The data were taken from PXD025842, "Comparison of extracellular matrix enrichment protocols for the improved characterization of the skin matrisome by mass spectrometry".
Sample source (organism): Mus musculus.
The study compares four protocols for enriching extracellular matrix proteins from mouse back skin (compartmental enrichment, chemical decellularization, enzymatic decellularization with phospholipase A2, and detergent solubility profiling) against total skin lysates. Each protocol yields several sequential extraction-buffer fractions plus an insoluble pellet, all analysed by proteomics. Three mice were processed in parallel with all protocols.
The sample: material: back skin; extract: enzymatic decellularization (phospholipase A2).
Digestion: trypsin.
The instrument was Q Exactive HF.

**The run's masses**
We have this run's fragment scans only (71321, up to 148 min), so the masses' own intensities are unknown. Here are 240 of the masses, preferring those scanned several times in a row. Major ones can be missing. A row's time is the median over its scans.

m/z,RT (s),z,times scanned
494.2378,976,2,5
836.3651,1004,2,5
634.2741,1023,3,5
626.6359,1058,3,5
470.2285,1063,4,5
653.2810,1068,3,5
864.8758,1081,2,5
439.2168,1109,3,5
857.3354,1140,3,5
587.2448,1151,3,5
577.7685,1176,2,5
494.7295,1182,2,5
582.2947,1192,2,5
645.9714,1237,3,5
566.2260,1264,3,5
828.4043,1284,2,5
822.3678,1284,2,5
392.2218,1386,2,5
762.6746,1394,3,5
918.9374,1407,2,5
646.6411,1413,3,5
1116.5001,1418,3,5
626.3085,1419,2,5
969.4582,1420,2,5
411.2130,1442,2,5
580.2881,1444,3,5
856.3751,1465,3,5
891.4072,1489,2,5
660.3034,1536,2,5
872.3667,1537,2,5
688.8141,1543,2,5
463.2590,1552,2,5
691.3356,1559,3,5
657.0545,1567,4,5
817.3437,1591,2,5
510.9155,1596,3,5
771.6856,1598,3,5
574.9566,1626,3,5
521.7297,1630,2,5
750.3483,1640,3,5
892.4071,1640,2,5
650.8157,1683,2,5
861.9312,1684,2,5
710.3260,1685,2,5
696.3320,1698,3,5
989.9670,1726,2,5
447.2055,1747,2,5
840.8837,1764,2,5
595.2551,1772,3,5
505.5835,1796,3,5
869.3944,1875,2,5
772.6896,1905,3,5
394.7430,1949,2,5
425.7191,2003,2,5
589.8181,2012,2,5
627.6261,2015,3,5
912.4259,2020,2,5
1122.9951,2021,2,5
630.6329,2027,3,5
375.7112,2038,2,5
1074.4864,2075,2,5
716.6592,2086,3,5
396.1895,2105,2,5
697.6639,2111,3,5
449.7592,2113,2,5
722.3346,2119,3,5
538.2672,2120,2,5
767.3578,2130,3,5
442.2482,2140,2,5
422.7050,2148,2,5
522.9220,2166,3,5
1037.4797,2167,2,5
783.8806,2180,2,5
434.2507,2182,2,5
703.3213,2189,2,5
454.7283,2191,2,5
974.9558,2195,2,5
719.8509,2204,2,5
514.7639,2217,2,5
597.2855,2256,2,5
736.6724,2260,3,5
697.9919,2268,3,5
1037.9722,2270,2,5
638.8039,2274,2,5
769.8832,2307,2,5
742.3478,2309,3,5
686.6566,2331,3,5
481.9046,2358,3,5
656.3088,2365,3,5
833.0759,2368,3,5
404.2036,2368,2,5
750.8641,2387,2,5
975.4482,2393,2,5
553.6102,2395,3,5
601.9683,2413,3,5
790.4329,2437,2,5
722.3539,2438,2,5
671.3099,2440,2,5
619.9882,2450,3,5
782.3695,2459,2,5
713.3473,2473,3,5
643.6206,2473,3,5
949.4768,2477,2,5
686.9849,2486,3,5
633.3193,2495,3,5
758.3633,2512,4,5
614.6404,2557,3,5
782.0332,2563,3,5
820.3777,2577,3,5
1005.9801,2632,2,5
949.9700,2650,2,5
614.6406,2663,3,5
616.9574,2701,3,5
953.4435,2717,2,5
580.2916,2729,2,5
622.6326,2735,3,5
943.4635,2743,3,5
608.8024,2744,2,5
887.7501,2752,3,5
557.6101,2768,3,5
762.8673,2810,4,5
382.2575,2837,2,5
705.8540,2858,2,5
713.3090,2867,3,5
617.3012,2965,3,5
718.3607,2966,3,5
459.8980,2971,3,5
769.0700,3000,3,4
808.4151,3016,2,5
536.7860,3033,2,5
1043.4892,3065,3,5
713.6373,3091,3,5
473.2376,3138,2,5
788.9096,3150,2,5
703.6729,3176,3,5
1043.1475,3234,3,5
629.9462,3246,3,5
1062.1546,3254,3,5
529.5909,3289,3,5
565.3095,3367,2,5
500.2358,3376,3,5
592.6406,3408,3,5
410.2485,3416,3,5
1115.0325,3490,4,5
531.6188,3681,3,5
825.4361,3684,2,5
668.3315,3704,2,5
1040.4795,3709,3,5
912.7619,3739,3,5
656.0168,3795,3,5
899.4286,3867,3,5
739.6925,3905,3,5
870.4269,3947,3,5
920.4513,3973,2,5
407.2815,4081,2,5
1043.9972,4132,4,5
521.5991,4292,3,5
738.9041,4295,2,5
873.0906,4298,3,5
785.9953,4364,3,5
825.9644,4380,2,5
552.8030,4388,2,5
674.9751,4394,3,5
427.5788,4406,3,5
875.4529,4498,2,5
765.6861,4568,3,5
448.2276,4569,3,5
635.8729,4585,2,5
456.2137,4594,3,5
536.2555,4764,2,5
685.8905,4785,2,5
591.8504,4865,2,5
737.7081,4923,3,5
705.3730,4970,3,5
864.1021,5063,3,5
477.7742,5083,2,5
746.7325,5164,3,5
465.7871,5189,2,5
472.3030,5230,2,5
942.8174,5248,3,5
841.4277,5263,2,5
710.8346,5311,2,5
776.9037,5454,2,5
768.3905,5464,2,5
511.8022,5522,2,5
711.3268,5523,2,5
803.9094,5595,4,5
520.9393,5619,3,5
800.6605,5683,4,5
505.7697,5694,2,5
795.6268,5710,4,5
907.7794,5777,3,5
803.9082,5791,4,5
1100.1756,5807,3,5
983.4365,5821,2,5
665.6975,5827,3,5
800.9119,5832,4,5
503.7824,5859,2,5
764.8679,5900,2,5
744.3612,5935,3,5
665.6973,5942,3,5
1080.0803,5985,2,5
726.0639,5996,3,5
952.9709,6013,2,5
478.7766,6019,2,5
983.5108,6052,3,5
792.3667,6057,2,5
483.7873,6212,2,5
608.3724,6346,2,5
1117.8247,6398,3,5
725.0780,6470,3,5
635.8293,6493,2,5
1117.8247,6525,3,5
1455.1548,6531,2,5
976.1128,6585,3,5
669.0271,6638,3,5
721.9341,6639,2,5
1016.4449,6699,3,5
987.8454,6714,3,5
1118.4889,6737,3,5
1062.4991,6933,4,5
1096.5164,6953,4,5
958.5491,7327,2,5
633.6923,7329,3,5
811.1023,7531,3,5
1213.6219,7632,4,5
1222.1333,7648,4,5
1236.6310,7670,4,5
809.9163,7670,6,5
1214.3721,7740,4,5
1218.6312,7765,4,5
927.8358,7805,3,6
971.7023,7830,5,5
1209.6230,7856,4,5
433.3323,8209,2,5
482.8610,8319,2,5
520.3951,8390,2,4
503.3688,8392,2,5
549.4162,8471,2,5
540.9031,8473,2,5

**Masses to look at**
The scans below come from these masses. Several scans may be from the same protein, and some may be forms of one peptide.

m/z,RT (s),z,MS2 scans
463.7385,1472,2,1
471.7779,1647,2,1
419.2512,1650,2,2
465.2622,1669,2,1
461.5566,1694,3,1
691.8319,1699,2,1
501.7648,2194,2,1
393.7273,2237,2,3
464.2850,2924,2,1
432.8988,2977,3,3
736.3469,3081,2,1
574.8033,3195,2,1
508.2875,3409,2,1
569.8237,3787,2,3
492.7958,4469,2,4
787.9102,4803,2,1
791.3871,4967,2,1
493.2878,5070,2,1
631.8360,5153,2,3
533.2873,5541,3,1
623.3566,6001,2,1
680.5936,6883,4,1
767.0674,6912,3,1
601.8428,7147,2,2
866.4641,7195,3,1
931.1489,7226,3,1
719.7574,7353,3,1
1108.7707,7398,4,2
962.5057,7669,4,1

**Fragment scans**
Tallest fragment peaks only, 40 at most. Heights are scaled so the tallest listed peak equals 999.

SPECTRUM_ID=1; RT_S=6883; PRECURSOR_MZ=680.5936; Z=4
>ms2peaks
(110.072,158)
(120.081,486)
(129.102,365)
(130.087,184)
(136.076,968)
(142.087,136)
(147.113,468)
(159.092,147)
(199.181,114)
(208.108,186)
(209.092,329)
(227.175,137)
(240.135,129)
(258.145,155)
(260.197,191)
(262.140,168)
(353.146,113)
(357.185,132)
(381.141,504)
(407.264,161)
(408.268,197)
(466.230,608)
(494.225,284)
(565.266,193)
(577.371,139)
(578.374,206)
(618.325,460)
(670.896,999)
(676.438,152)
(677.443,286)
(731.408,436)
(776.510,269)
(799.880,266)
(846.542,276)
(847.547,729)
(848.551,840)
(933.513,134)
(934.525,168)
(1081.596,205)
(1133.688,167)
Interpreted peaks:
m/z 136.076: imm Y
m/z 120.081: imm F
m/z 147.113: y1
m/z 618.325: y5
m/z 731.408: y6
m/z 129.102: y1-H2O
m/z 799.880: b15^2+
m/z 130.087: y1-NH3
m/z 262.140: y2
m/z 110.072: imm H
m/z 258.145: internal GTV
m/z 159.092: imm W
m/z 240.135: internal GTV-H2O
Best hit: AEAHFSLVHYAGTVDYNIIGWLDK (possible, 60%)
Protein: Myosin-4 (Myh4, Q5SX39), if the peptide is right

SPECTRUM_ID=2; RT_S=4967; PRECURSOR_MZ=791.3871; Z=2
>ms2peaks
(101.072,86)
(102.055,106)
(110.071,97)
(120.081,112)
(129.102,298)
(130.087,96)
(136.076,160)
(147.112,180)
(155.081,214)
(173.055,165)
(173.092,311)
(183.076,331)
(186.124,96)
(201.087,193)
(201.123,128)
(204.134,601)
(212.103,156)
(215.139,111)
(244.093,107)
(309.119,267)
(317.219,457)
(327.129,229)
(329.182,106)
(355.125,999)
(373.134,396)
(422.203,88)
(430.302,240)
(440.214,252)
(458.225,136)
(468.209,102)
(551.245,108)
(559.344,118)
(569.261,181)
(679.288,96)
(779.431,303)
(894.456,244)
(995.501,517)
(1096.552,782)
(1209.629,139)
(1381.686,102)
Interpreted peaks:
m/z 355.125: b4-H2O
m/z 1096.552: y10
m/z 204.134: y2
m/z 995.501: y9
m/z 317.219: y3
m/z 373.134: b4
m/z 183.076: b2-H2O
m/z 173.092: a2
m/z 779.431: y7
m/z 129.102: y1-H2O
m/z 894.456: y8
m/z 430.302: y4
m/z 201.087: b2
m/z 569.261: b6-H2O
m/z 147.112: y1
m/z 173.055: internal GN(+0.98)
m/z 136.076: imm Y
m/z 1209.629: y11
m/z 559.344: y5
m/z 215.139: internal IT
m/z 244.093: internal AGN(+0.98)
m/z 102.055: a1
m/z 468.209: b5-H2O
m/z 1381.686: y13
m/z 130.087: y1-NH3
m/z 186.124: y2-H2O
Best hit: EAGN(+0.98)ITTDGYEILGK (confident, 98%)
Protein: Collagen alpha-1(XII) chain (Col12a1, Q60847)

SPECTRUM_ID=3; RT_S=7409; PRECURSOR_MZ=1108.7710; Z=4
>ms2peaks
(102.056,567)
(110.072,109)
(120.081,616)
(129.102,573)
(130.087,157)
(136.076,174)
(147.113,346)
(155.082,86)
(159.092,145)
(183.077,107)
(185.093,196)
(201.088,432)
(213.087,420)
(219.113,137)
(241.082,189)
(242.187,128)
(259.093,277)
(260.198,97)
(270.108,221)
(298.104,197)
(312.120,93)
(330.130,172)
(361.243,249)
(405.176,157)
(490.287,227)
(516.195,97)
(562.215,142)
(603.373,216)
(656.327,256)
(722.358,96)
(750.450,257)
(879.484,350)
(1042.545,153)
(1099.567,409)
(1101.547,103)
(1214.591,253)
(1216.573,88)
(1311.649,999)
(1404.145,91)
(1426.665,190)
Interpreted peaks:
m/z 1311.649: y11
m/z 120.081: imm F
m/z 129.102: y1-H2O
m/z 102.056: imm E
m/z 201.088: internal AE
m/z 213.087: internal DP
m/z 1099.567: y9
m/z 879.484: y7
m/z 147.113: y1
m/z 259.093: internal EE
m/z 750.450: y6
m/z 656.327: y11^2+
m/z 1214.591: y10
m/z 361.243: y3
m/z 490.287: y4
m/z 270.108: internal PDG
m/z 603.373: y5
m/z 185.093: internal DP-CO
m/z 1426.665: y12
m/z 241.082: internal EE-H2O
m/z 136.076: imm Y
m/z 330.130: internal AEE
m/z 130.087: y1-NH3
m/z 1042.545: y8
m/z 159.092: imm W
m/z 562.215: internal PDGYE
m/z 219.113: internal AF
m/z 242.187: b2
m/z 110.072: imm H
m/z 183.077: internal AE-H2O
m/z 260.198: y2
m/z 312.120: internal AEE-H2O
Best hit: LKPESM(+15.99)YETWEDDLDGIHIVAFAEEADPDGYEFLETLK (probable, 90%)
Protein: Calsequestrin-1 (Casq1, O09165)

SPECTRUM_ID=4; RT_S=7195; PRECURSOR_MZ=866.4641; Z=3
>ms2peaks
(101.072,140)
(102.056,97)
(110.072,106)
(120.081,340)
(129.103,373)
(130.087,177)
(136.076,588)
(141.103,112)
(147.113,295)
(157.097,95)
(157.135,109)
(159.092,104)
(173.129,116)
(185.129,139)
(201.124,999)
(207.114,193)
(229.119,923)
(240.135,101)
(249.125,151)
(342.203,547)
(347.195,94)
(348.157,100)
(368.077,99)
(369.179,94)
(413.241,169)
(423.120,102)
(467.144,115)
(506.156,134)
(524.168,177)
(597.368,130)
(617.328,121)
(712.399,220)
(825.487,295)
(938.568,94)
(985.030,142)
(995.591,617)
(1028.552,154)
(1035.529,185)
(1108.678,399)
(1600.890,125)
Interpreted peaks:
m/z 201.124: a2
m/z 229.119: b2
m/z 342.203: b3
m/z 129.103: y1-H2O
m/z 120.081: imm F
m/z 147.113: y1
m/z 1035.529: y9
m/z 130.087: y1-NH3
m/z 413.241: b4
m/z 1028.552: y19^2+
m/z 985.030: y18^2+
m/z 185.129: internal LA
m/z 1600.890: y14
m/z 157.135: internal LA-CO
m/z 240.135: internal PAA
m/z 102.056: imm E
m/z 369.179: internal PAAE
m/z 347.195: y3
Best hit: DILAQ(+0.98)SPAAEPLKNIGILFEEAEK (likely, 70%); else DILAQSPAAEPLKNIGILFEEAEK with an M+1 precursor (unlikely, 20%)
The 1 Da shift has two readings: isotope or deamidation.
Protein: Laminin subunit beta-1 (Lamb1, P02469)

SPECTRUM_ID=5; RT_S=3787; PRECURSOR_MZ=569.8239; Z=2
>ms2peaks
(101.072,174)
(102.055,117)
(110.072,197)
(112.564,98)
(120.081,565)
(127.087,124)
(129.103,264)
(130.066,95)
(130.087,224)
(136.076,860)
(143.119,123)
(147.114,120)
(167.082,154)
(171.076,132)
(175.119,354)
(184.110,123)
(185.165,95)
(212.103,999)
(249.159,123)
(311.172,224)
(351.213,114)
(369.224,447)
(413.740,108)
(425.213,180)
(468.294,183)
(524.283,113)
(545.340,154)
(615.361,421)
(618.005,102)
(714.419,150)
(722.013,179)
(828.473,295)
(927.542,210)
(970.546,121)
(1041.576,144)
Interpreted peaks:
m/z 212.103: b2
m/z 120.081: imm F
m/z 369.224: y3
m/z 615.361: y5
m/z 175.119: y1
m/z 828.473: y7
m/z 311.172: b3
m/z 927.542: y8
m/z 468.294: y4
m/z 425.213: b4
m/z 1041.576: y9
m/z 184.110: a2
m/z 351.213: y3-H2O
m/z 524.283: b5
Best hit: PNVNVFVPPR (confident, 99%)
Protein: Immunoglobulin heavy constant mu (Ighm, P01872)

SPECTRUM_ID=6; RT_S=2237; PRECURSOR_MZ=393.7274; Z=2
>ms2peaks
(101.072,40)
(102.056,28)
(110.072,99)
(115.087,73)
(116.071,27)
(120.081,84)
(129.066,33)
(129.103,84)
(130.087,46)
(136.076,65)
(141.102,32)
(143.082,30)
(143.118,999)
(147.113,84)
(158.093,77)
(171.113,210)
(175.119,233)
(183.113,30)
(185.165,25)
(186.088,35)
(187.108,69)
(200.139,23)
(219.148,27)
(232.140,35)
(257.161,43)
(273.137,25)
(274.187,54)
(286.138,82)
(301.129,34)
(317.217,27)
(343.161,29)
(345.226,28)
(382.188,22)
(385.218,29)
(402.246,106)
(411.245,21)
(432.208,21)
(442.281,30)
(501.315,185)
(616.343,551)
Interpreted peaks:
m/z 143.118: a2
m/z 616.343: y5
m/z 175.119: y1
m/z 171.113: b2
m/z 501.315: y4
m/z 402.246: y3
m/z 286.138: b3
m/z 158.093: y1-NH3
m/z 274.187: y2
m/z 257.161: y2-NH3
m/z 101.072: imm Q
m/z 385.218: precursor-NH3^2+
m/z 343.161: internal DVQ
Best hit: GLDVQVR (confident, 99%)
Protein: Tumor-associated calcium signal transducer 2 (Tacstd2, Q8BGV3)

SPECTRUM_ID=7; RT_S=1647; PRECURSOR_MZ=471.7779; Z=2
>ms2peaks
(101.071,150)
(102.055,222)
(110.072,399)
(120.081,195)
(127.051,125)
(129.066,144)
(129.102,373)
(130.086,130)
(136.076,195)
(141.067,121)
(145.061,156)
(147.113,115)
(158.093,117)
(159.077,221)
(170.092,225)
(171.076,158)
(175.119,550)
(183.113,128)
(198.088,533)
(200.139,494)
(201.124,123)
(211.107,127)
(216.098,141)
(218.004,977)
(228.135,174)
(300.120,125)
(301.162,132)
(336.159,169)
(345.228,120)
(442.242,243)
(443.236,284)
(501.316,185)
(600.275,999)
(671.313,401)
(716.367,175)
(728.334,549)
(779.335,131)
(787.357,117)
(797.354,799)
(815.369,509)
Against scan 6, the neutral mass is about 156.10 Da heavier. Shared peaks include scan 6's y1 and y4. Shifted by that mass: that scan's b3 to 442.242 (b4 here).
Interpreted peaks:
m/z 175.119: y1
m/z 442.242: b4
m/z 501.316: y4
m/z 101.071: imm Q
m/z 158.093: y1-NH3
Best hit: RGLDVQVR (probable, 85%)
Protein: Tumor-associated calcium signal transducer 2 (Tacstd2, Q8BGV3)

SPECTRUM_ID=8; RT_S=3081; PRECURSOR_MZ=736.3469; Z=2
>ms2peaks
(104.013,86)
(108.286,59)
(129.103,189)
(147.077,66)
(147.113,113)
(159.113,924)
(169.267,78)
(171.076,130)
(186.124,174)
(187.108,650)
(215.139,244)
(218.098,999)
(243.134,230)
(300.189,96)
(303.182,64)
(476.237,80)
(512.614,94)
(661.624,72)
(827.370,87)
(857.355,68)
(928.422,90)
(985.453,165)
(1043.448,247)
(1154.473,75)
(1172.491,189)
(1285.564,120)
Interpreted peaks:
m/z 159.113: a2
m/z 187.108: b2
m/z 1043.448: y9
m/z 215.139: internal LE-CO
m/z 243.134: internal LE
m/z 129.103: y1-H2O
m/z 1172.491: y10
m/z 1285.564: y11
m/z 147.113: y1
m/z 300.189: b3
m/z 928.422: y8
m/z 827.370: y7
m/z 476.237: y4
m/z 1154.473: y10-H2O
Best hit: SVLEN(+0.98)TTSYEEAK (confident, 99%)
Protein: Acid ceramidase (Asah1, Q9WV54)

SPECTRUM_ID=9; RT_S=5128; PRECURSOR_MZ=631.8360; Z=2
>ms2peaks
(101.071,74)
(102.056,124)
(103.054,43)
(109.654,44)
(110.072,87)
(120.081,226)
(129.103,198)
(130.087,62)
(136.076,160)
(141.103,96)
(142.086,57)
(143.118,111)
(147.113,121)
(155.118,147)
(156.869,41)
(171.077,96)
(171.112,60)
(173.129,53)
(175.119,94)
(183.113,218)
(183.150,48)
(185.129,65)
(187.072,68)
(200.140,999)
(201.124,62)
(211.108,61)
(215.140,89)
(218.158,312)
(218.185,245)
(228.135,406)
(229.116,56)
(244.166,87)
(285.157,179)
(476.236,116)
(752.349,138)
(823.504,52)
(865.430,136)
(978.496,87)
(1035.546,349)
Interpreted peaks:
m/z 200.140: a2
m/z 228.135: b2
m/z 1035.546: y9
m/z 120.081: imm F
m/z 129.103: y1-H2O
m/z 285.157: b3
m/z 752.349: y6
m/z 865.430: y7
m/z 102.056: imm E
m/z 147.113: y1
m/z 476.236: y4
m/z 143.118: internal IG-CO
m/z 130.087: y1-NH3
m/z 211.108: b2-NH3
m/z 171.112: internal IG
Best hit: NIGILFEEAEK (confident, 99%)
Protein: Laminin subunit beta-1 (Lamb1, P02469)

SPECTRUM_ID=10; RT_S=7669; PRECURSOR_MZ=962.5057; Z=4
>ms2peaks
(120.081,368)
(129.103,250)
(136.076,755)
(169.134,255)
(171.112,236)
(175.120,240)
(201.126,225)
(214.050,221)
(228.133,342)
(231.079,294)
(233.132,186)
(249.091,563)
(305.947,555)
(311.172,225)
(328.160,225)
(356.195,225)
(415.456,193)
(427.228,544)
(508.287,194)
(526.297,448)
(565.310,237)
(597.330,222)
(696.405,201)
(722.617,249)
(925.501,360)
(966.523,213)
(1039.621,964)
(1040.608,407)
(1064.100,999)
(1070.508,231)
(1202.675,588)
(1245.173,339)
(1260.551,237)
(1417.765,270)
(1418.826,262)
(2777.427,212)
Interpreted peaks:
m/z 1064.100: y19^2+
m/z 1039.621: y9
m/z 136.076: imm Y
m/z 1202.675: y10
m/z 249.091: internal TM(+15.99)
m/z 427.228: b6
m/z 526.297: b7
m/z 228.133: b3
m/z 231.079: internal TM(+15.99)-H2O
m/z 175.120: y1
m/z 565.310: b8-H2O
m/z 171.112: b2
m/z 1070.508: b13-H2O
m/z 356.195: b5
m/z 696.405: b9
m/z 508.287: b7-H2O
Best hit: VAGAGAVGLGGDYDGVTM(+15.99)LPVGLEDVSKYPDLIAELLR (probable, 90%)
Protein: Dipeptidase 1 (Dpep1, P31428)

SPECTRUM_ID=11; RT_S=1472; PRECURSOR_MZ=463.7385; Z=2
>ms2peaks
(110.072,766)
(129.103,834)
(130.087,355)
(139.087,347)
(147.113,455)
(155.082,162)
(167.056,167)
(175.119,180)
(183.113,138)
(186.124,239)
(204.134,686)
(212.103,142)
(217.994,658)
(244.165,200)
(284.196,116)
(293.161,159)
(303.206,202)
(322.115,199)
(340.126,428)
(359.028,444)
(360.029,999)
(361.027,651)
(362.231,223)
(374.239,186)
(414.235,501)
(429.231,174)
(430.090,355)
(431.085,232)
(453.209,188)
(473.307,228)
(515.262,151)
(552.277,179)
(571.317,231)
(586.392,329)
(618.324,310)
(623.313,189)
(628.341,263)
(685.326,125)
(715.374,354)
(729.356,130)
Interpreted peaks:
m/z 129.103: y1-H2O
m/z 147.113: y1
m/z 130.087: y1-NH3
m/z 715.374: y9
m/z 618.324: y8
m/z 155.082: b2
m/z 212.103: b3
Best hit: GPGPGGGVGGSK (probable, 90%)
Protein: Arf-GAP domain and FG repeat-containing protein 2 (Agfg2, Q80WC7)
Probably co-isolated: DSHLVAVGK/2 at m/z 463.26, with y2 204.134, y3 303.206, b3 340.126, y4 374.239, b4 453.209, y5 473.307, b5 552.277, y6 586.392, b6 623.313

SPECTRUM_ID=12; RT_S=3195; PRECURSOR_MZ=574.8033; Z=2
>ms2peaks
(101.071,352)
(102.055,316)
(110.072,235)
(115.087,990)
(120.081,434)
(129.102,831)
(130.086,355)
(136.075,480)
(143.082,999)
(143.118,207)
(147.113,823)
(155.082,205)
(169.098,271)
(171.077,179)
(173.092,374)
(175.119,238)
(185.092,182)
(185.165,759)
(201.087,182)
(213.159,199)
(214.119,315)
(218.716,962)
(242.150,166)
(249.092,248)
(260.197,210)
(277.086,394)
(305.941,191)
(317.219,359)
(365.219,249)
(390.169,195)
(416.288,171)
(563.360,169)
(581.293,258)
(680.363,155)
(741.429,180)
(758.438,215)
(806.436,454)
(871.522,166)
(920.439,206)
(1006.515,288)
Interpreted peaks:
m/z 143.082: b2
m/z 115.087: a2
m/z 129.102: y1-H2O
m/z 147.113: y1
m/z 806.436: y7
m/z 120.081: imm F
m/z 317.219: y3
m/z 130.086: y1-NH3
m/z 102.055: imm E
m/z 214.119: b3
m/z 1006.515: y9
m/z 260.197: y2
m/z 416.288: y4
m/z 563.360: y5
Best hit: AAAENEFVGLK (confident, 99%)
Protein: Keratin, type II cytoskeletal 75 (Krt75, Q8BGZ7) (or a close relative)

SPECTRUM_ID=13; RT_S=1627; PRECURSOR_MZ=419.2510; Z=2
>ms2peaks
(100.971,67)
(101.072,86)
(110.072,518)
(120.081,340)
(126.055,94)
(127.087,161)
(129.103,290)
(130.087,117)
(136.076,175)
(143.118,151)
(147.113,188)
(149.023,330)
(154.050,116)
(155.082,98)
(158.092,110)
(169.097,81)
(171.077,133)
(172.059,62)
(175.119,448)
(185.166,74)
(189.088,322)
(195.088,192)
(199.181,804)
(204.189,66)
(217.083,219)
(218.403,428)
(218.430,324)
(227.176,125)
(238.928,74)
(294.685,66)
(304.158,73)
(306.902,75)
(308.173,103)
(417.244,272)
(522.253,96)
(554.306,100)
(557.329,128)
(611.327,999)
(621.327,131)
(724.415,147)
Interpreted peaks:
m/z 611.327: y5
m/z 199.181: a2
m/z 110.072: imm H
m/z 175.119: y1
m/z 417.244: y3
m/z 195.088: internal GH
m/z 724.415: y6
m/z 227.176: b2
m/z 158.092: y1-NH3
m/z 308.173: internal LGH
m/z 554.306: y4
m/z 304.158: y2
Best hit: LLGHLER (possible, 50%); else LIGHLER (possible, 50%)
The sequence fits with Ile and with Leu.
Protein: Pleckstrin homology domain-containing family H member 3 (Plekhh3, Q8VCE9) (or a close relative)

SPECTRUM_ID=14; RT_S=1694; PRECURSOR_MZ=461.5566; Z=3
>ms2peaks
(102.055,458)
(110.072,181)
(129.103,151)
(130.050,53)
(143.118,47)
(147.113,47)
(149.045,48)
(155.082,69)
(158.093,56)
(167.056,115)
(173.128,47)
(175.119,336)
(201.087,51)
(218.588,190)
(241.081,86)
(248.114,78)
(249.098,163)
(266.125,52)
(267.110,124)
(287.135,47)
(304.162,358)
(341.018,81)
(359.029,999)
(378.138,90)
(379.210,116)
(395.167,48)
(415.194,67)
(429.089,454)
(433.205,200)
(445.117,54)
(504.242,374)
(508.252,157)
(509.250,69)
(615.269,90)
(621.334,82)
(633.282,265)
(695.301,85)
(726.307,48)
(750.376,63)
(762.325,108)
Interpreted peaks:
m/z 102.055: imm E
m/z 504.242: y4
m/z 304.162: y2
m/z 175.119: y1
m/z 633.282: y5
m/z 433.205: y3
m/z 110.072: imm H
m/z 249.098: internal HE-H2O
m/z 508.252: b4
m/z 267.110: internal HE
m/z 379.210: b3
m/z 762.325: y6
m/z 615.269: y5-H2O
m/z 621.334: b5
m/z 415.194: y3-H2O
m/z 750.376: b6
m/z 158.093: y1-NH3
m/z 266.125: internal QH
m/z 201.087: internal EA
m/z 395.167: internal QHE
m/z 287.135: y2-NH3
Best hit: IQHELEEAEER (possible, 50%); else LQHELEEAEER (possible, 50%)
The sequence fits with Ile and with Leu.
Protein: Myosin-4 (Myh4, Q5SX39) (or a close relative)

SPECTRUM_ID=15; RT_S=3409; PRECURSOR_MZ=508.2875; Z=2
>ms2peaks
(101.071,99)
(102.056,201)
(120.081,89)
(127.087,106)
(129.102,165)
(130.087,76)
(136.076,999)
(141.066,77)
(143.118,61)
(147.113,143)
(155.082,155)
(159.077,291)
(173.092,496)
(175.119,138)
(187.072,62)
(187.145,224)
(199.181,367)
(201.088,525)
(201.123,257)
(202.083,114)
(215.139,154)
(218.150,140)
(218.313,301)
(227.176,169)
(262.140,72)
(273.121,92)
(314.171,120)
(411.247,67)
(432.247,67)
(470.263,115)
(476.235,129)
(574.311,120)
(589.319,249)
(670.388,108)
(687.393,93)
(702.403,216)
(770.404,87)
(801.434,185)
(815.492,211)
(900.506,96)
Interpreted peaks:
m/z 201.088: b2
m/z 173.092: a2
m/z 201.123: y2-NH3
m/z 589.319: y5
m/z 702.403: y6
m/z 815.492: y7
m/z 102.056: imm E
m/z 129.102: y1-H2O
m/z 147.113: y1
m/z 218.150: y2
m/z 476.235: y4
m/z 314.171: b3
m/z 130.087: y1-NH3
Best hit: AELLLEEAK (confident, 99%)
Protein: Laminin subunit beta-1 (Lamb1, P02469)
Probably co-isolated: DAYSGGAVNLYHVR/3 at m/z 507.92, with y1 175.119, b2 187.072, y3 411.247, y4 574.311, y5 687.393, y6 801.434, y7 900.506

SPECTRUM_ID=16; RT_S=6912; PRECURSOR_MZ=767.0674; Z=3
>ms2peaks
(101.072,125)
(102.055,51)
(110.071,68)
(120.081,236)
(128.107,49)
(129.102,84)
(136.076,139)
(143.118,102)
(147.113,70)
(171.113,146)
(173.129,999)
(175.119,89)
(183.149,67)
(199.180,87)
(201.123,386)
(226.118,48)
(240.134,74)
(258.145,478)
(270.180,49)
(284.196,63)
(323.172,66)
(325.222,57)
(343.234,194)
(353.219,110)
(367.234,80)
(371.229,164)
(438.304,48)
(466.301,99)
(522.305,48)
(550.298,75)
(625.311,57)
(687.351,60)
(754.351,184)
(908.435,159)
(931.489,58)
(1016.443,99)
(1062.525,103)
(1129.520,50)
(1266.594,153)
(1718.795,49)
Interpreted peaks:
m/z 173.129: a2
m/z 258.145: b3
m/z 201.123: b2
m/z 120.081: imm F
m/z 343.234: a4
m/z 754.351: y5
m/z 371.229: b4
m/z 908.435: y14^2+
m/z 1266.594: y9
m/z 171.113: internal GL
m/z 136.076: imm Y
m/z 101.072: imm Q
m/z 353.219: b4-H2O
m/z 143.118: internal GL-CO
m/z 1016.443: y7
m/z 466.301: b5-H2O
m/z 175.119: y1
m/z 550.298: internal PPQNI
m/z 240.134: b3-H2O
m/z 110.071: imm H
m/z 323.172: internal PPQ
m/z 284.196: internal GLL
m/z 625.311: y4
m/z 102.055: imm E
m/z 1129.520: y8
m/z 270.180: internal VGL
m/z 1718.795: y13
m/z 226.118: internal PQ
Best hit: TVGLLPPQNIHIFDEWYTR (confident, 99%)
Protein: Collagen alpha-1(XII) chain (Col12a1, Q60847)

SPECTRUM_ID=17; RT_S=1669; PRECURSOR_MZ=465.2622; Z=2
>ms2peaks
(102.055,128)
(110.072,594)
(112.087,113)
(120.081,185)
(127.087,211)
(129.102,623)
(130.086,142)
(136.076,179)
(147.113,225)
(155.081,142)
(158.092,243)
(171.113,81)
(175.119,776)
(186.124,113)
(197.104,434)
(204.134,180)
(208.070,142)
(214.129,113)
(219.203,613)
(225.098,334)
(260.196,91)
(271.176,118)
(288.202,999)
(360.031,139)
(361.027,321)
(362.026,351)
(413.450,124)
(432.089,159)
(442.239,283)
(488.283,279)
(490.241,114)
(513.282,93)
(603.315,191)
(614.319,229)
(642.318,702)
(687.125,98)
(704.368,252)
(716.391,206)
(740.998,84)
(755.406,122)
Interpreted peaks:
m/z 288.202: y2
m/z 175.119: y1
m/z 642.318: b6
m/z 197.104: b2-NH3
m/z 442.239: b4
m/z 488.283: y4
m/z 158.092: y1-NH3
m/z 716.391: y6
m/z 603.315: y5
m/z 102.055: imm E
m/z 755.406: b7
m/z 271.176: y2-NH3
m/z 214.129: b2
m/z 112.087: imm R-NH3
m/z 513.282: b5
Best hit: GRLDAELR (confident, 99%)
Protein: Keratin, type II cytoskeletal 75 (Krt75, Q8BGZ7) (or a close relative)

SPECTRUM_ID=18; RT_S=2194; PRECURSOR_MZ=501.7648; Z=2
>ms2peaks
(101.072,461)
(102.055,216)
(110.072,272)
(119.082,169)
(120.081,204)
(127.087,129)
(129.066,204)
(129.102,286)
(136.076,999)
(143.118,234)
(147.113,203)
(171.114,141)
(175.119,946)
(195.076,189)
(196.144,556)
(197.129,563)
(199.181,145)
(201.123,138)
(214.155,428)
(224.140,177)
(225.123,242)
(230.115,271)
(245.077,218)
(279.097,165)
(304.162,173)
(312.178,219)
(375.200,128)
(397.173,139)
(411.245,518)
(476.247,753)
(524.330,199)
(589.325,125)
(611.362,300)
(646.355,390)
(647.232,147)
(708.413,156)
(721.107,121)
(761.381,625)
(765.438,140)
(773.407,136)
Interpreted peaks:
m/z 175.119: y1
m/z 476.247: y4
m/z 761.381: y7
m/z 101.072: a1
m/z 214.155: a2
m/z 646.355: y6
m/z 230.115: y4-NH3^2+
m/z 225.123: b2-NH3
m/z 143.118: internal GI-CO
m/z 102.055: imm E
m/z 224.140: b2-H2O
m/z 304.162: y2
m/z 171.114: internal GI
m/z 397.173: b4-NH3
m/z 375.200: y3
Best hit: QLDGITAER (confident, 99%)
Protein: Keratin, type II cytoskeletal 75 (Krt75, Q8BGZ7) (or a close relative)
Probably co-isolated: QEYDEAGPSIVHR/3 at m/z 500.91, with y2 312.178, y3 411.245, y4 524.330, y5 611.362, y6 708.413, y7 765.438

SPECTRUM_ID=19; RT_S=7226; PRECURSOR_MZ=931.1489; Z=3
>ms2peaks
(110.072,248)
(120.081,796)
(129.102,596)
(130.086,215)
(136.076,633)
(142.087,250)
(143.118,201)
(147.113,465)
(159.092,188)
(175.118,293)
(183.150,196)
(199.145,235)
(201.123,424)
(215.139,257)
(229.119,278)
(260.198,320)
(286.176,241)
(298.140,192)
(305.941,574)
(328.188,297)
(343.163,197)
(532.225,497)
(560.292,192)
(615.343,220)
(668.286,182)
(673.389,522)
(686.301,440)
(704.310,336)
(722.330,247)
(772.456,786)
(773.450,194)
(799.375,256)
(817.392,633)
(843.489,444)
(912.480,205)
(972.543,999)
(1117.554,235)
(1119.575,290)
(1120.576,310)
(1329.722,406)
Interpreted peaks:
m/z 972.543: y9
m/z 120.081: imm F
m/z 772.456: b6
m/z 129.102: y1-H2O
m/z 673.389: y6
m/z 147.113: y1
m/z 843.489: y8
m/z 260.198: y2
m/z 328.188: y6-H2O^2+
m/z 1117.554: b9
m/z 130.086: y1-NH3
m/z 343.163: internal NEV
Best hit: QIRNFLTEDSADLDSIEAVANEVLK with an M+1 precursor (probable, 90%)
Protein: Laminin subunit beta-1 (Lamb1, P02469)

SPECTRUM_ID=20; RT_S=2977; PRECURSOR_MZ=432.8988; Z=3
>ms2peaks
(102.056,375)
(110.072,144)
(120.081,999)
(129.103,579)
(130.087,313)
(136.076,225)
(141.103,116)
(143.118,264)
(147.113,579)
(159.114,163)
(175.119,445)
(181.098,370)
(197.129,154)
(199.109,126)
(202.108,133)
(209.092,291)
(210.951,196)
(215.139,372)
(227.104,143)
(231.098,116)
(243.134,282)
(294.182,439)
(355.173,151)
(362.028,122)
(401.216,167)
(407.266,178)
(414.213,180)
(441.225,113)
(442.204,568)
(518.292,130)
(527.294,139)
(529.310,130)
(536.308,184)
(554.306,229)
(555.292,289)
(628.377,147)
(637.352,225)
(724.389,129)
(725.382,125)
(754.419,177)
Interpreted peaks:
m/z 120.081: imm F
m/z 129.103: y1-H2O
m/z 147.113: y1
m/z 442.204: b4-H2O
m/z 294.182: y2
m/z 102.056: a1
m/z 215.139: internal EL-CO
m/z 130.087: y1-NH3
m/z 555.292: b5-H2O
m/z 243.134: internal EL
m/z 637.352: y5
m/z 536.308: y4
m/z 407.266: y3
m/z 355.173: b3-H2O
m/z 724.389: y6
m/z 231.098: internal TE
Best hit: ESRSLSTELFK (possible, 50%); else ESRSLSTEIFK (possible, 50%)
The sequence fits with Ile and with Leu.
Protein: Myosin-4 (Myh4, Q5SX39) (or a close relative)

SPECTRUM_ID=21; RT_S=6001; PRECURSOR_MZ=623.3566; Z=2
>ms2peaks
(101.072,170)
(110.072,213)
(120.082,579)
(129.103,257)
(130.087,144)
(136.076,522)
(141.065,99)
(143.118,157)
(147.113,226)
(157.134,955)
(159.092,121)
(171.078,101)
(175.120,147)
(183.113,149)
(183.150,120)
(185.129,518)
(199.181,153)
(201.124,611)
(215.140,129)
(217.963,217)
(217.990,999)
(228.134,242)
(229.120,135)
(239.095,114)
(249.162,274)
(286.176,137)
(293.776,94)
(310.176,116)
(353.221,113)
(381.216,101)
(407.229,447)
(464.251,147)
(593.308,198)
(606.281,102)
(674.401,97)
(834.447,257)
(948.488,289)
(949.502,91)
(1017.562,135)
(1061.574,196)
Interpreted peaks:
m/z 157.134: a2
m/z 136.076: imm Y
m/z 185.129: b2
m/z 407.229: y3
m/z 948.488: y7
m/z 129.103: y1-H2O
m/z 834.447: y6
m/z 228.134: internal LN
m/z 147.113: y1
m/z 593.308: y4
m/z 1061.574: y8
m/z 101.072: imm Q
m/z 130.087: y1-NH3
m/z 159.092: imm W
m/z 310.176: y2
Best hit: AILNLQWPYK (confident, 99%)
Protein: Integrin alpha-V (Itgav, P43406)

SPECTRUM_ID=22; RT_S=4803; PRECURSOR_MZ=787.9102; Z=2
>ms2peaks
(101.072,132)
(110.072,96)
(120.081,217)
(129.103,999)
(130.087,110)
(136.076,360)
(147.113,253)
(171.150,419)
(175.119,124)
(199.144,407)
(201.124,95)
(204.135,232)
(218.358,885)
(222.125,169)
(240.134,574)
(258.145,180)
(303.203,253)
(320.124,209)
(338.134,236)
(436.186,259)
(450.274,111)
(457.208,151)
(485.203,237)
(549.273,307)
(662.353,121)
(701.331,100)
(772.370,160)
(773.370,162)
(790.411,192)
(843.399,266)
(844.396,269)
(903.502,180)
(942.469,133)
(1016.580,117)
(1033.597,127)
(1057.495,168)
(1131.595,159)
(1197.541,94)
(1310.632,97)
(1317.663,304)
Interpreted peaks:
m/z 129.103: y1-H2O
m/z 240.134: b2-H2O
m/z 549.273: y4
m/z 1317.663: y11
m/z 436.186: y3
m/z 147.113: y1
m/z 790.411: y6
m/z 258.145: b2
m/z 903.502: y7
m/z 1131.595: y9
m/z 101.072: imm Q
m/z 662.353: y5
m/z 1016.580: y8
m/z 130.087: y1-NH3
Best hit: EKGEDLIQILC(+57.02)EK (confident, 99%)
Protein: Hematopoietic progenitor cell antigen CD34 (Cd34, Q64314)

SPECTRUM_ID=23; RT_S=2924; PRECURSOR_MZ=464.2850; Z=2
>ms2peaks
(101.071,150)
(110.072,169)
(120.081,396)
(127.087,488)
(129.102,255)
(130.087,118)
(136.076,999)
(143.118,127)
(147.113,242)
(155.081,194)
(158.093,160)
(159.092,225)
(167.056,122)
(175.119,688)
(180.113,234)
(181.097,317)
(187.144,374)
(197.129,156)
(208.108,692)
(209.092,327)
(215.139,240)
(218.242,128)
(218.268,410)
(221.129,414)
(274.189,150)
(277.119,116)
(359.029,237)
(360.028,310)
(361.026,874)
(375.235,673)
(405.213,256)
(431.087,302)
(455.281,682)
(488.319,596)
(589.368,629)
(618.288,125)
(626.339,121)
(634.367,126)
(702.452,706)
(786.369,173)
Interpreted peaks:
m/z 702.452: y6
m/z 208.108: b2-H2O
m/z 175.119: y1
m/z 455.281: precursor-H2O^2+
m/z 375.235: y3
m/z 589.368: y5
m/z 488.319: y4
m/z 209.092: b2-NH3
m/z 158.093: y1-NH3
m/z 101.071: a1
m/z 274.189: y2
Best hit: QPLTITVR (confident, 99%)
Protein: Complement C3 (C3, P01027)

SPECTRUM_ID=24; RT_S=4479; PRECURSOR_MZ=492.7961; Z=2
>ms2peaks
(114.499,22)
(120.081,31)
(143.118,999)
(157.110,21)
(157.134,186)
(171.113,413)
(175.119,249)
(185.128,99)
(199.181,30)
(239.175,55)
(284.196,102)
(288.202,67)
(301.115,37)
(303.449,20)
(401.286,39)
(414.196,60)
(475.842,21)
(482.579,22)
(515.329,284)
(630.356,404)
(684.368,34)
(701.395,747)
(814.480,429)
Interpreted peaks:
m/z 143.118: a2
m/z 701.395: y6
m/z 814.480: y7
m/z 171.113: b2
m/z 630.356: y5
m/z 515.329: y4
m/z 175.119: y1
m/z 157.134: internal LA-CO
m/z 284.196: b3
m/z 185.128: internal LA
m/z 288.202: y2
m/z 414.196: internal LADN
m/z 401.286: y3
m/z 301.115: internal ADN
m/z 684.368: y6-NH3
m/z 157.110: y1-H2O
Best hit: GLLADNLIR (confident, 99%)
Protein: Dipeptidase 1 (Dpep1, P31428)

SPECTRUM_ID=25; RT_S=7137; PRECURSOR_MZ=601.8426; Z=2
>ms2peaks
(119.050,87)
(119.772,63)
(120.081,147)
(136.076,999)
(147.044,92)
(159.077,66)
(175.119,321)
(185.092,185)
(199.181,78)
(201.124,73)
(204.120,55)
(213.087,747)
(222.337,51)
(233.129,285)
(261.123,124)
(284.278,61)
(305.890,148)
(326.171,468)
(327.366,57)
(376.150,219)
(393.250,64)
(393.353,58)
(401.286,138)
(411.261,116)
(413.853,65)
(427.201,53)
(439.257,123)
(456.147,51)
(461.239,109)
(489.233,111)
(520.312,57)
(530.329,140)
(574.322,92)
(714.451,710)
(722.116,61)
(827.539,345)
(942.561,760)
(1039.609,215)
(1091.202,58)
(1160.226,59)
Interpreted peaks:
m/z 136.076: imm Y
m/z 942.561: y8
m/z 213.087: internal PD
m/z 714.451: y6
m/z 326.171: internal PDL
m/z 827.539: y7
m/z 175.119: y1
m/z 233.129: a2
m/z 376.150: b3
m/z 1039.609: y9
m/z 185.092: internal PD-CO
m/z 530.329: y4
m/z 401.286: y3
m/z 261.123: b2
m/z 439.257: internal PDLI
m/z 489.233: b4
m/z 461.239: a4
m/z 520.312: y9^2+
Best hit: YPDLIAELLR (confident, 99%)
Protein: Dipeptidase 1 (Dpep1, P31428)

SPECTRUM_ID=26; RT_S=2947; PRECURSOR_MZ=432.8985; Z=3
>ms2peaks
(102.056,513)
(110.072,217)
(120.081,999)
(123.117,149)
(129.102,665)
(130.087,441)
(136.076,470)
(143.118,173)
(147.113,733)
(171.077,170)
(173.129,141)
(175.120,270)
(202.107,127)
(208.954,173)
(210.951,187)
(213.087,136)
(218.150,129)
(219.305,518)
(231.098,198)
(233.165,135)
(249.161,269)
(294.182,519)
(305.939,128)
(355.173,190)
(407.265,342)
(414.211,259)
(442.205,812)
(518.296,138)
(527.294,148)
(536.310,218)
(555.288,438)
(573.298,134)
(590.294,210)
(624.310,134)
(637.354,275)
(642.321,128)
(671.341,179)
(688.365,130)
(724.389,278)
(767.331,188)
Interpreted peaks:
m/z 120.081: imm F
m/z 442.205: b4-H2O
m/z 147.113: y1
m/z 129.102: y1-H2O
m/z 294.182: y2
m/z 102.056: a1
m/z 130.087: y1-NH3
m/z 555.288: b5-H2O
m/z 407.265: y3
m/z 724.389: y6
m/z 637.354: y5
m/z 536.310: y4
m/z 231.098: internal TE
m/z 355.173: b3-H2O
m/z 518.296: y4-H2O
m/z 213.087: internal TE-H2O
m/z 573.298: b5
m/z 642.321: b6-H2O
Best hit: ESRSLSTELFK (possible, 50%); else ESRSLSTEIFK (possible, 50%)
The sequence fits with Ile and with Leu.
Protein: Myosin-4 (Myh4, Q5SX39) (or a close relative)

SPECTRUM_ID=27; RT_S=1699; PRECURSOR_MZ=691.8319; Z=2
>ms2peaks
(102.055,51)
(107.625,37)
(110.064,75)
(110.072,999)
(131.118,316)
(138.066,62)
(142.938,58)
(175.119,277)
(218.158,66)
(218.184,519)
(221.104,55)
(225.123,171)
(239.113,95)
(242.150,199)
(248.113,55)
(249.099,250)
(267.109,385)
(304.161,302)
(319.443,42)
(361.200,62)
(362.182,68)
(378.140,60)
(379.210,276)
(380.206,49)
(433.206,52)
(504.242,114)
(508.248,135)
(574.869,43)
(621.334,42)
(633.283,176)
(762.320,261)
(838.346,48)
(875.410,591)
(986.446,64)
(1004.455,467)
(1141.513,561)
Interpreted peaks:
m/z 110.072: imm H
m/z 875.410: y7
m/z 1141.513: y9
m/z 1004.455: y8
m/z 267.109: internal HE
m/z 304.161: y2
m/z 175.119: y1
m/z 379.210: b3
m/z 762.320: y6
m/z 249.099: internal HE-H2O
m/z 242.150: b2
m/z 633.283: y5
m/z 225.123: b2-NH3
m/z 508.248: b4
m/z 504.242: y4
m/z 239.113: internal HE-CO
m/z 362.182: b3-NH3
m/z 986.446: y8-H2O
m/z 361.200: b3-H2O
m/z 433.206: y3
m/z 102.055: imm E
m/z 621.334: b5
Best hit: IQHELEEAEER (possible, 50%); else LQHELEEAEER (possible, 50%)
The sequence fits with Ile and with Leu.
Protein: Myosin-4 (Myh4, Q5SX39) (or a close relative)

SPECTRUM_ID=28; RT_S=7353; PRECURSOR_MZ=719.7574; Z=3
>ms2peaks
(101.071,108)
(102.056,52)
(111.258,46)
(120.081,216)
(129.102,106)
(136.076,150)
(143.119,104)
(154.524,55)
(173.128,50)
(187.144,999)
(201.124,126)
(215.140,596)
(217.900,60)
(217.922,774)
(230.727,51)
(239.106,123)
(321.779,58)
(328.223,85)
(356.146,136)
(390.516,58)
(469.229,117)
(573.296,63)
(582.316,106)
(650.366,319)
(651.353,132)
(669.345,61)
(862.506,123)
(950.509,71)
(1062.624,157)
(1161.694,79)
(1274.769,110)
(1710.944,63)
Interpreted peaks:
m/z 187.144: a2
m/z 215.140: b2
m/z 650.366: y5
m/z 1062.624: y9
m/z 136.076: imm Y
m/z 356.146: internal PEE
m/z 201.124: internal LS
m/z 862.506: y7
m/z 469.229: internal PEEI
m/z 1274.769: y11
m/z 129.102: y1-H2O
m/z 328.223: b3
m/z 1161.694: y10
m/z 102.056: imm E
m/z 173.128: internal LS-CO
Best hit: TLLSPEEILVSIVIPYSRK (probable, 90%)
Protein: Xanthine dehydrogenase/oxidase (Xdh, Q00519)

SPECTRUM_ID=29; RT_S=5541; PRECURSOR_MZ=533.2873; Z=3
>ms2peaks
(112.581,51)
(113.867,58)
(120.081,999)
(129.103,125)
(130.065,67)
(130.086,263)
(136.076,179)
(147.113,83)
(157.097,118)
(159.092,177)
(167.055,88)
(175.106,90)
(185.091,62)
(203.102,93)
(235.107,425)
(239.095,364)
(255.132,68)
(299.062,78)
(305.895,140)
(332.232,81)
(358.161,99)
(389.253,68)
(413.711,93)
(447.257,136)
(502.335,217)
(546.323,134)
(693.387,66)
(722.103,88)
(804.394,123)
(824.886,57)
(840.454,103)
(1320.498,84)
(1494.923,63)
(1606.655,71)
Interpreted peaks:
m/z 120.081: imm F
m/z 130.086: y1-NH3
m/z 447.257: y4
m/z 546.323: y5
m/z 129.103: y1-H2O
m/z 840.454: y7
m/z 358.161: internal DEL
m/z 203.102: b2
m/z 175.106: a2
m/z 147.113: y1
m/z 332.232: y3
m/z 693.387: y6
m/z 185.091: b2-H2O
Best hit: TTVDELVFFVN(+0.98)GKK (confident, 98%)
Protein: Xanthine dehydrogenase/oxidase (Xdh, Q00519)

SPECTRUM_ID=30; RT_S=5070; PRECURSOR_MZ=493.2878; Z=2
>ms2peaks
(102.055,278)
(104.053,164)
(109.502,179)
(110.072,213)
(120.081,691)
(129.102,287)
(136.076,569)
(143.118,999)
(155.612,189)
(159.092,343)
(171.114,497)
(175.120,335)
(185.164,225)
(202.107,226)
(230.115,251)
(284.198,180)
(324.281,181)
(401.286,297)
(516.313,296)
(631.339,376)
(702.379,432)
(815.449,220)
Against scan 24, the neutral mass is about 0.98 Da heavier. Recurring here: scan 24's b2, b3, y1 and y3. Moved by the same mass: that scan's y4 to 516.313, y5 to 631.339, y6 to 702.379, y7 to 815.449.
Interpreted peaks:
m/z 143.118: a2
m/z 171.114: b2
m/z 702.379: y6
m/z 631.339: y5
m/z 175.120: y1
m/z 401.286: y3
m/z 516.313: y4
m/z 815.449: y7
m/z 284.198: b3
Best hit: GLLADN(+0.98)LIR (confident, 99%)
Protein: Dipeptidase 1 (Dpep1, P31428)

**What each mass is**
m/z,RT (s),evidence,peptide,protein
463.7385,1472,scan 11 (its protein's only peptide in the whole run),GPGPGGGVGGSK,Agfg2 (rests on one peptide)
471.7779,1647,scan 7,RGLDVQVR,Tacstd2
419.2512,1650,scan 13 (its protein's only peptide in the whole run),LLGHLER (I or L uncertain),Plekhh3 (or a close relative) (rests on one peptide)
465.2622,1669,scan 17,GRLDAELR,Krt75 (or a close relative)
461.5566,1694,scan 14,IQHELEEAEER (I or L uncertain),Myh4 (or a close relative)
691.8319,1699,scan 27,IQHELEEAEER (I or L uncertain),Myh4 (or a close relative)
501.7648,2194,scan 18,QLDGITAER,Krt75 (or a close relative)
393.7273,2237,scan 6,GLDVQVR,Tacstd2
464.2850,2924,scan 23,QPLTITVR,C3
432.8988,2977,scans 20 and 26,ESRSLSTELFK (I or L uncertain),Myh4 (or a close relative)
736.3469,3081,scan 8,SVLEN(+0.98)TTSYEEAK,Asah1
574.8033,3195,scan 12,AAAENEFVGLK,Krt75 (or a close relative)
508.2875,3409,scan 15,AELLLEEAK,Lamb1
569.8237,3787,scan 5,PNVNVFVPPR,Ighm
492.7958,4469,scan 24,GLLADNLIR,Dpep1
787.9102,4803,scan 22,EKGEDLIQILC(+57.02)EK,Cd34
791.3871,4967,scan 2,EAGN(+0.98)ITTDGYEILGK,Col12a1
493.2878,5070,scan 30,GLLADN(+0.98)LIR,Dpep1
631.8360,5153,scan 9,NIGILFEEAEK,Lamb1
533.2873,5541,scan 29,TTVDELVFFVN(+0.98)GKK,Xdh
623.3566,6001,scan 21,AILNLQWPYK,Itgav
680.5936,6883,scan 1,AEAHFSLVHYAGTVDYNIIGWLDK (uncertain),"Myh4, if the peptide is right"
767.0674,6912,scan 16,TVGLLPPQNIHIFDEWYTR,Col12a1
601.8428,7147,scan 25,YPDLIAELLR,Dpep1
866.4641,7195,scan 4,DILAQ(+0.98)SPAAEPLKNIGILFEEAEK (uncertain),Lamb1
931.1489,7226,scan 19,QIRNFLTEDSADLDSIEAVANEVLK with an M+1 precursor,Lamb1
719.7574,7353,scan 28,TLLSPEEILVSIVIPYSRK,Xdh
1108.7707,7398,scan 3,LKPESM(+15.99)YETWEDDLDGIHIVAFAEEADPDGYEFLETLK,Casq1
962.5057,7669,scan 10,VAGAGAVGLGGDYDGVTM(+15.99)LPVGLEDVSKYPDLIAELLR,Dpep1

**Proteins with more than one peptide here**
- Scans 2 and 16: 2 peptides of Collagen alpha-1(XII) chain (Col12a1, Q60847). These scans cover residues 2115-2133 and 2678-2692 of its 3120 residues.
- Scans 4, 9, 15 and 19: 4 peptides of Laminin subunit beta-1 (Lamb1, P02469). These scans cover residues 1232-1255, 1506-1530 and 1571-1579 of its 1786 residues.
- Scans 6 and 7: 2 peptides of Tumor-associated calcium signal transducer 2 (Tacstd2, Q8BGV3). These scans cover residues 234-241 of its 317 residues.
- Scans 10, 24, 25 and 30: 3 peptides of Dipeptidase 1 (Dpep1, P31428). These scans cover residues 293-330 and 340-348 of its 410 residues.
- Scans 12, 17 and 18: 3 peptides of Keratin, type II cytoskeletal 75 (Krt75, Q8BGZ7). These scans cover residues 211-227 and 248-258 of its 551 residues.
- Scans 14, 20, 26 and 27: 2 peptides of Myosin-4 (Myh4, Q5SX39). These scans cover residues 1477-1487 and 1903-1913 of its 1939 residues. Each could also come from a close relative. Scan 1 may belong here too.
- Scans 28 and 29: 2 peptides of Xanthine dehydrogenase/oxidase (Xdh, Q00519). These scans cover residues 4-17 and 398-416 of its 1335 residues.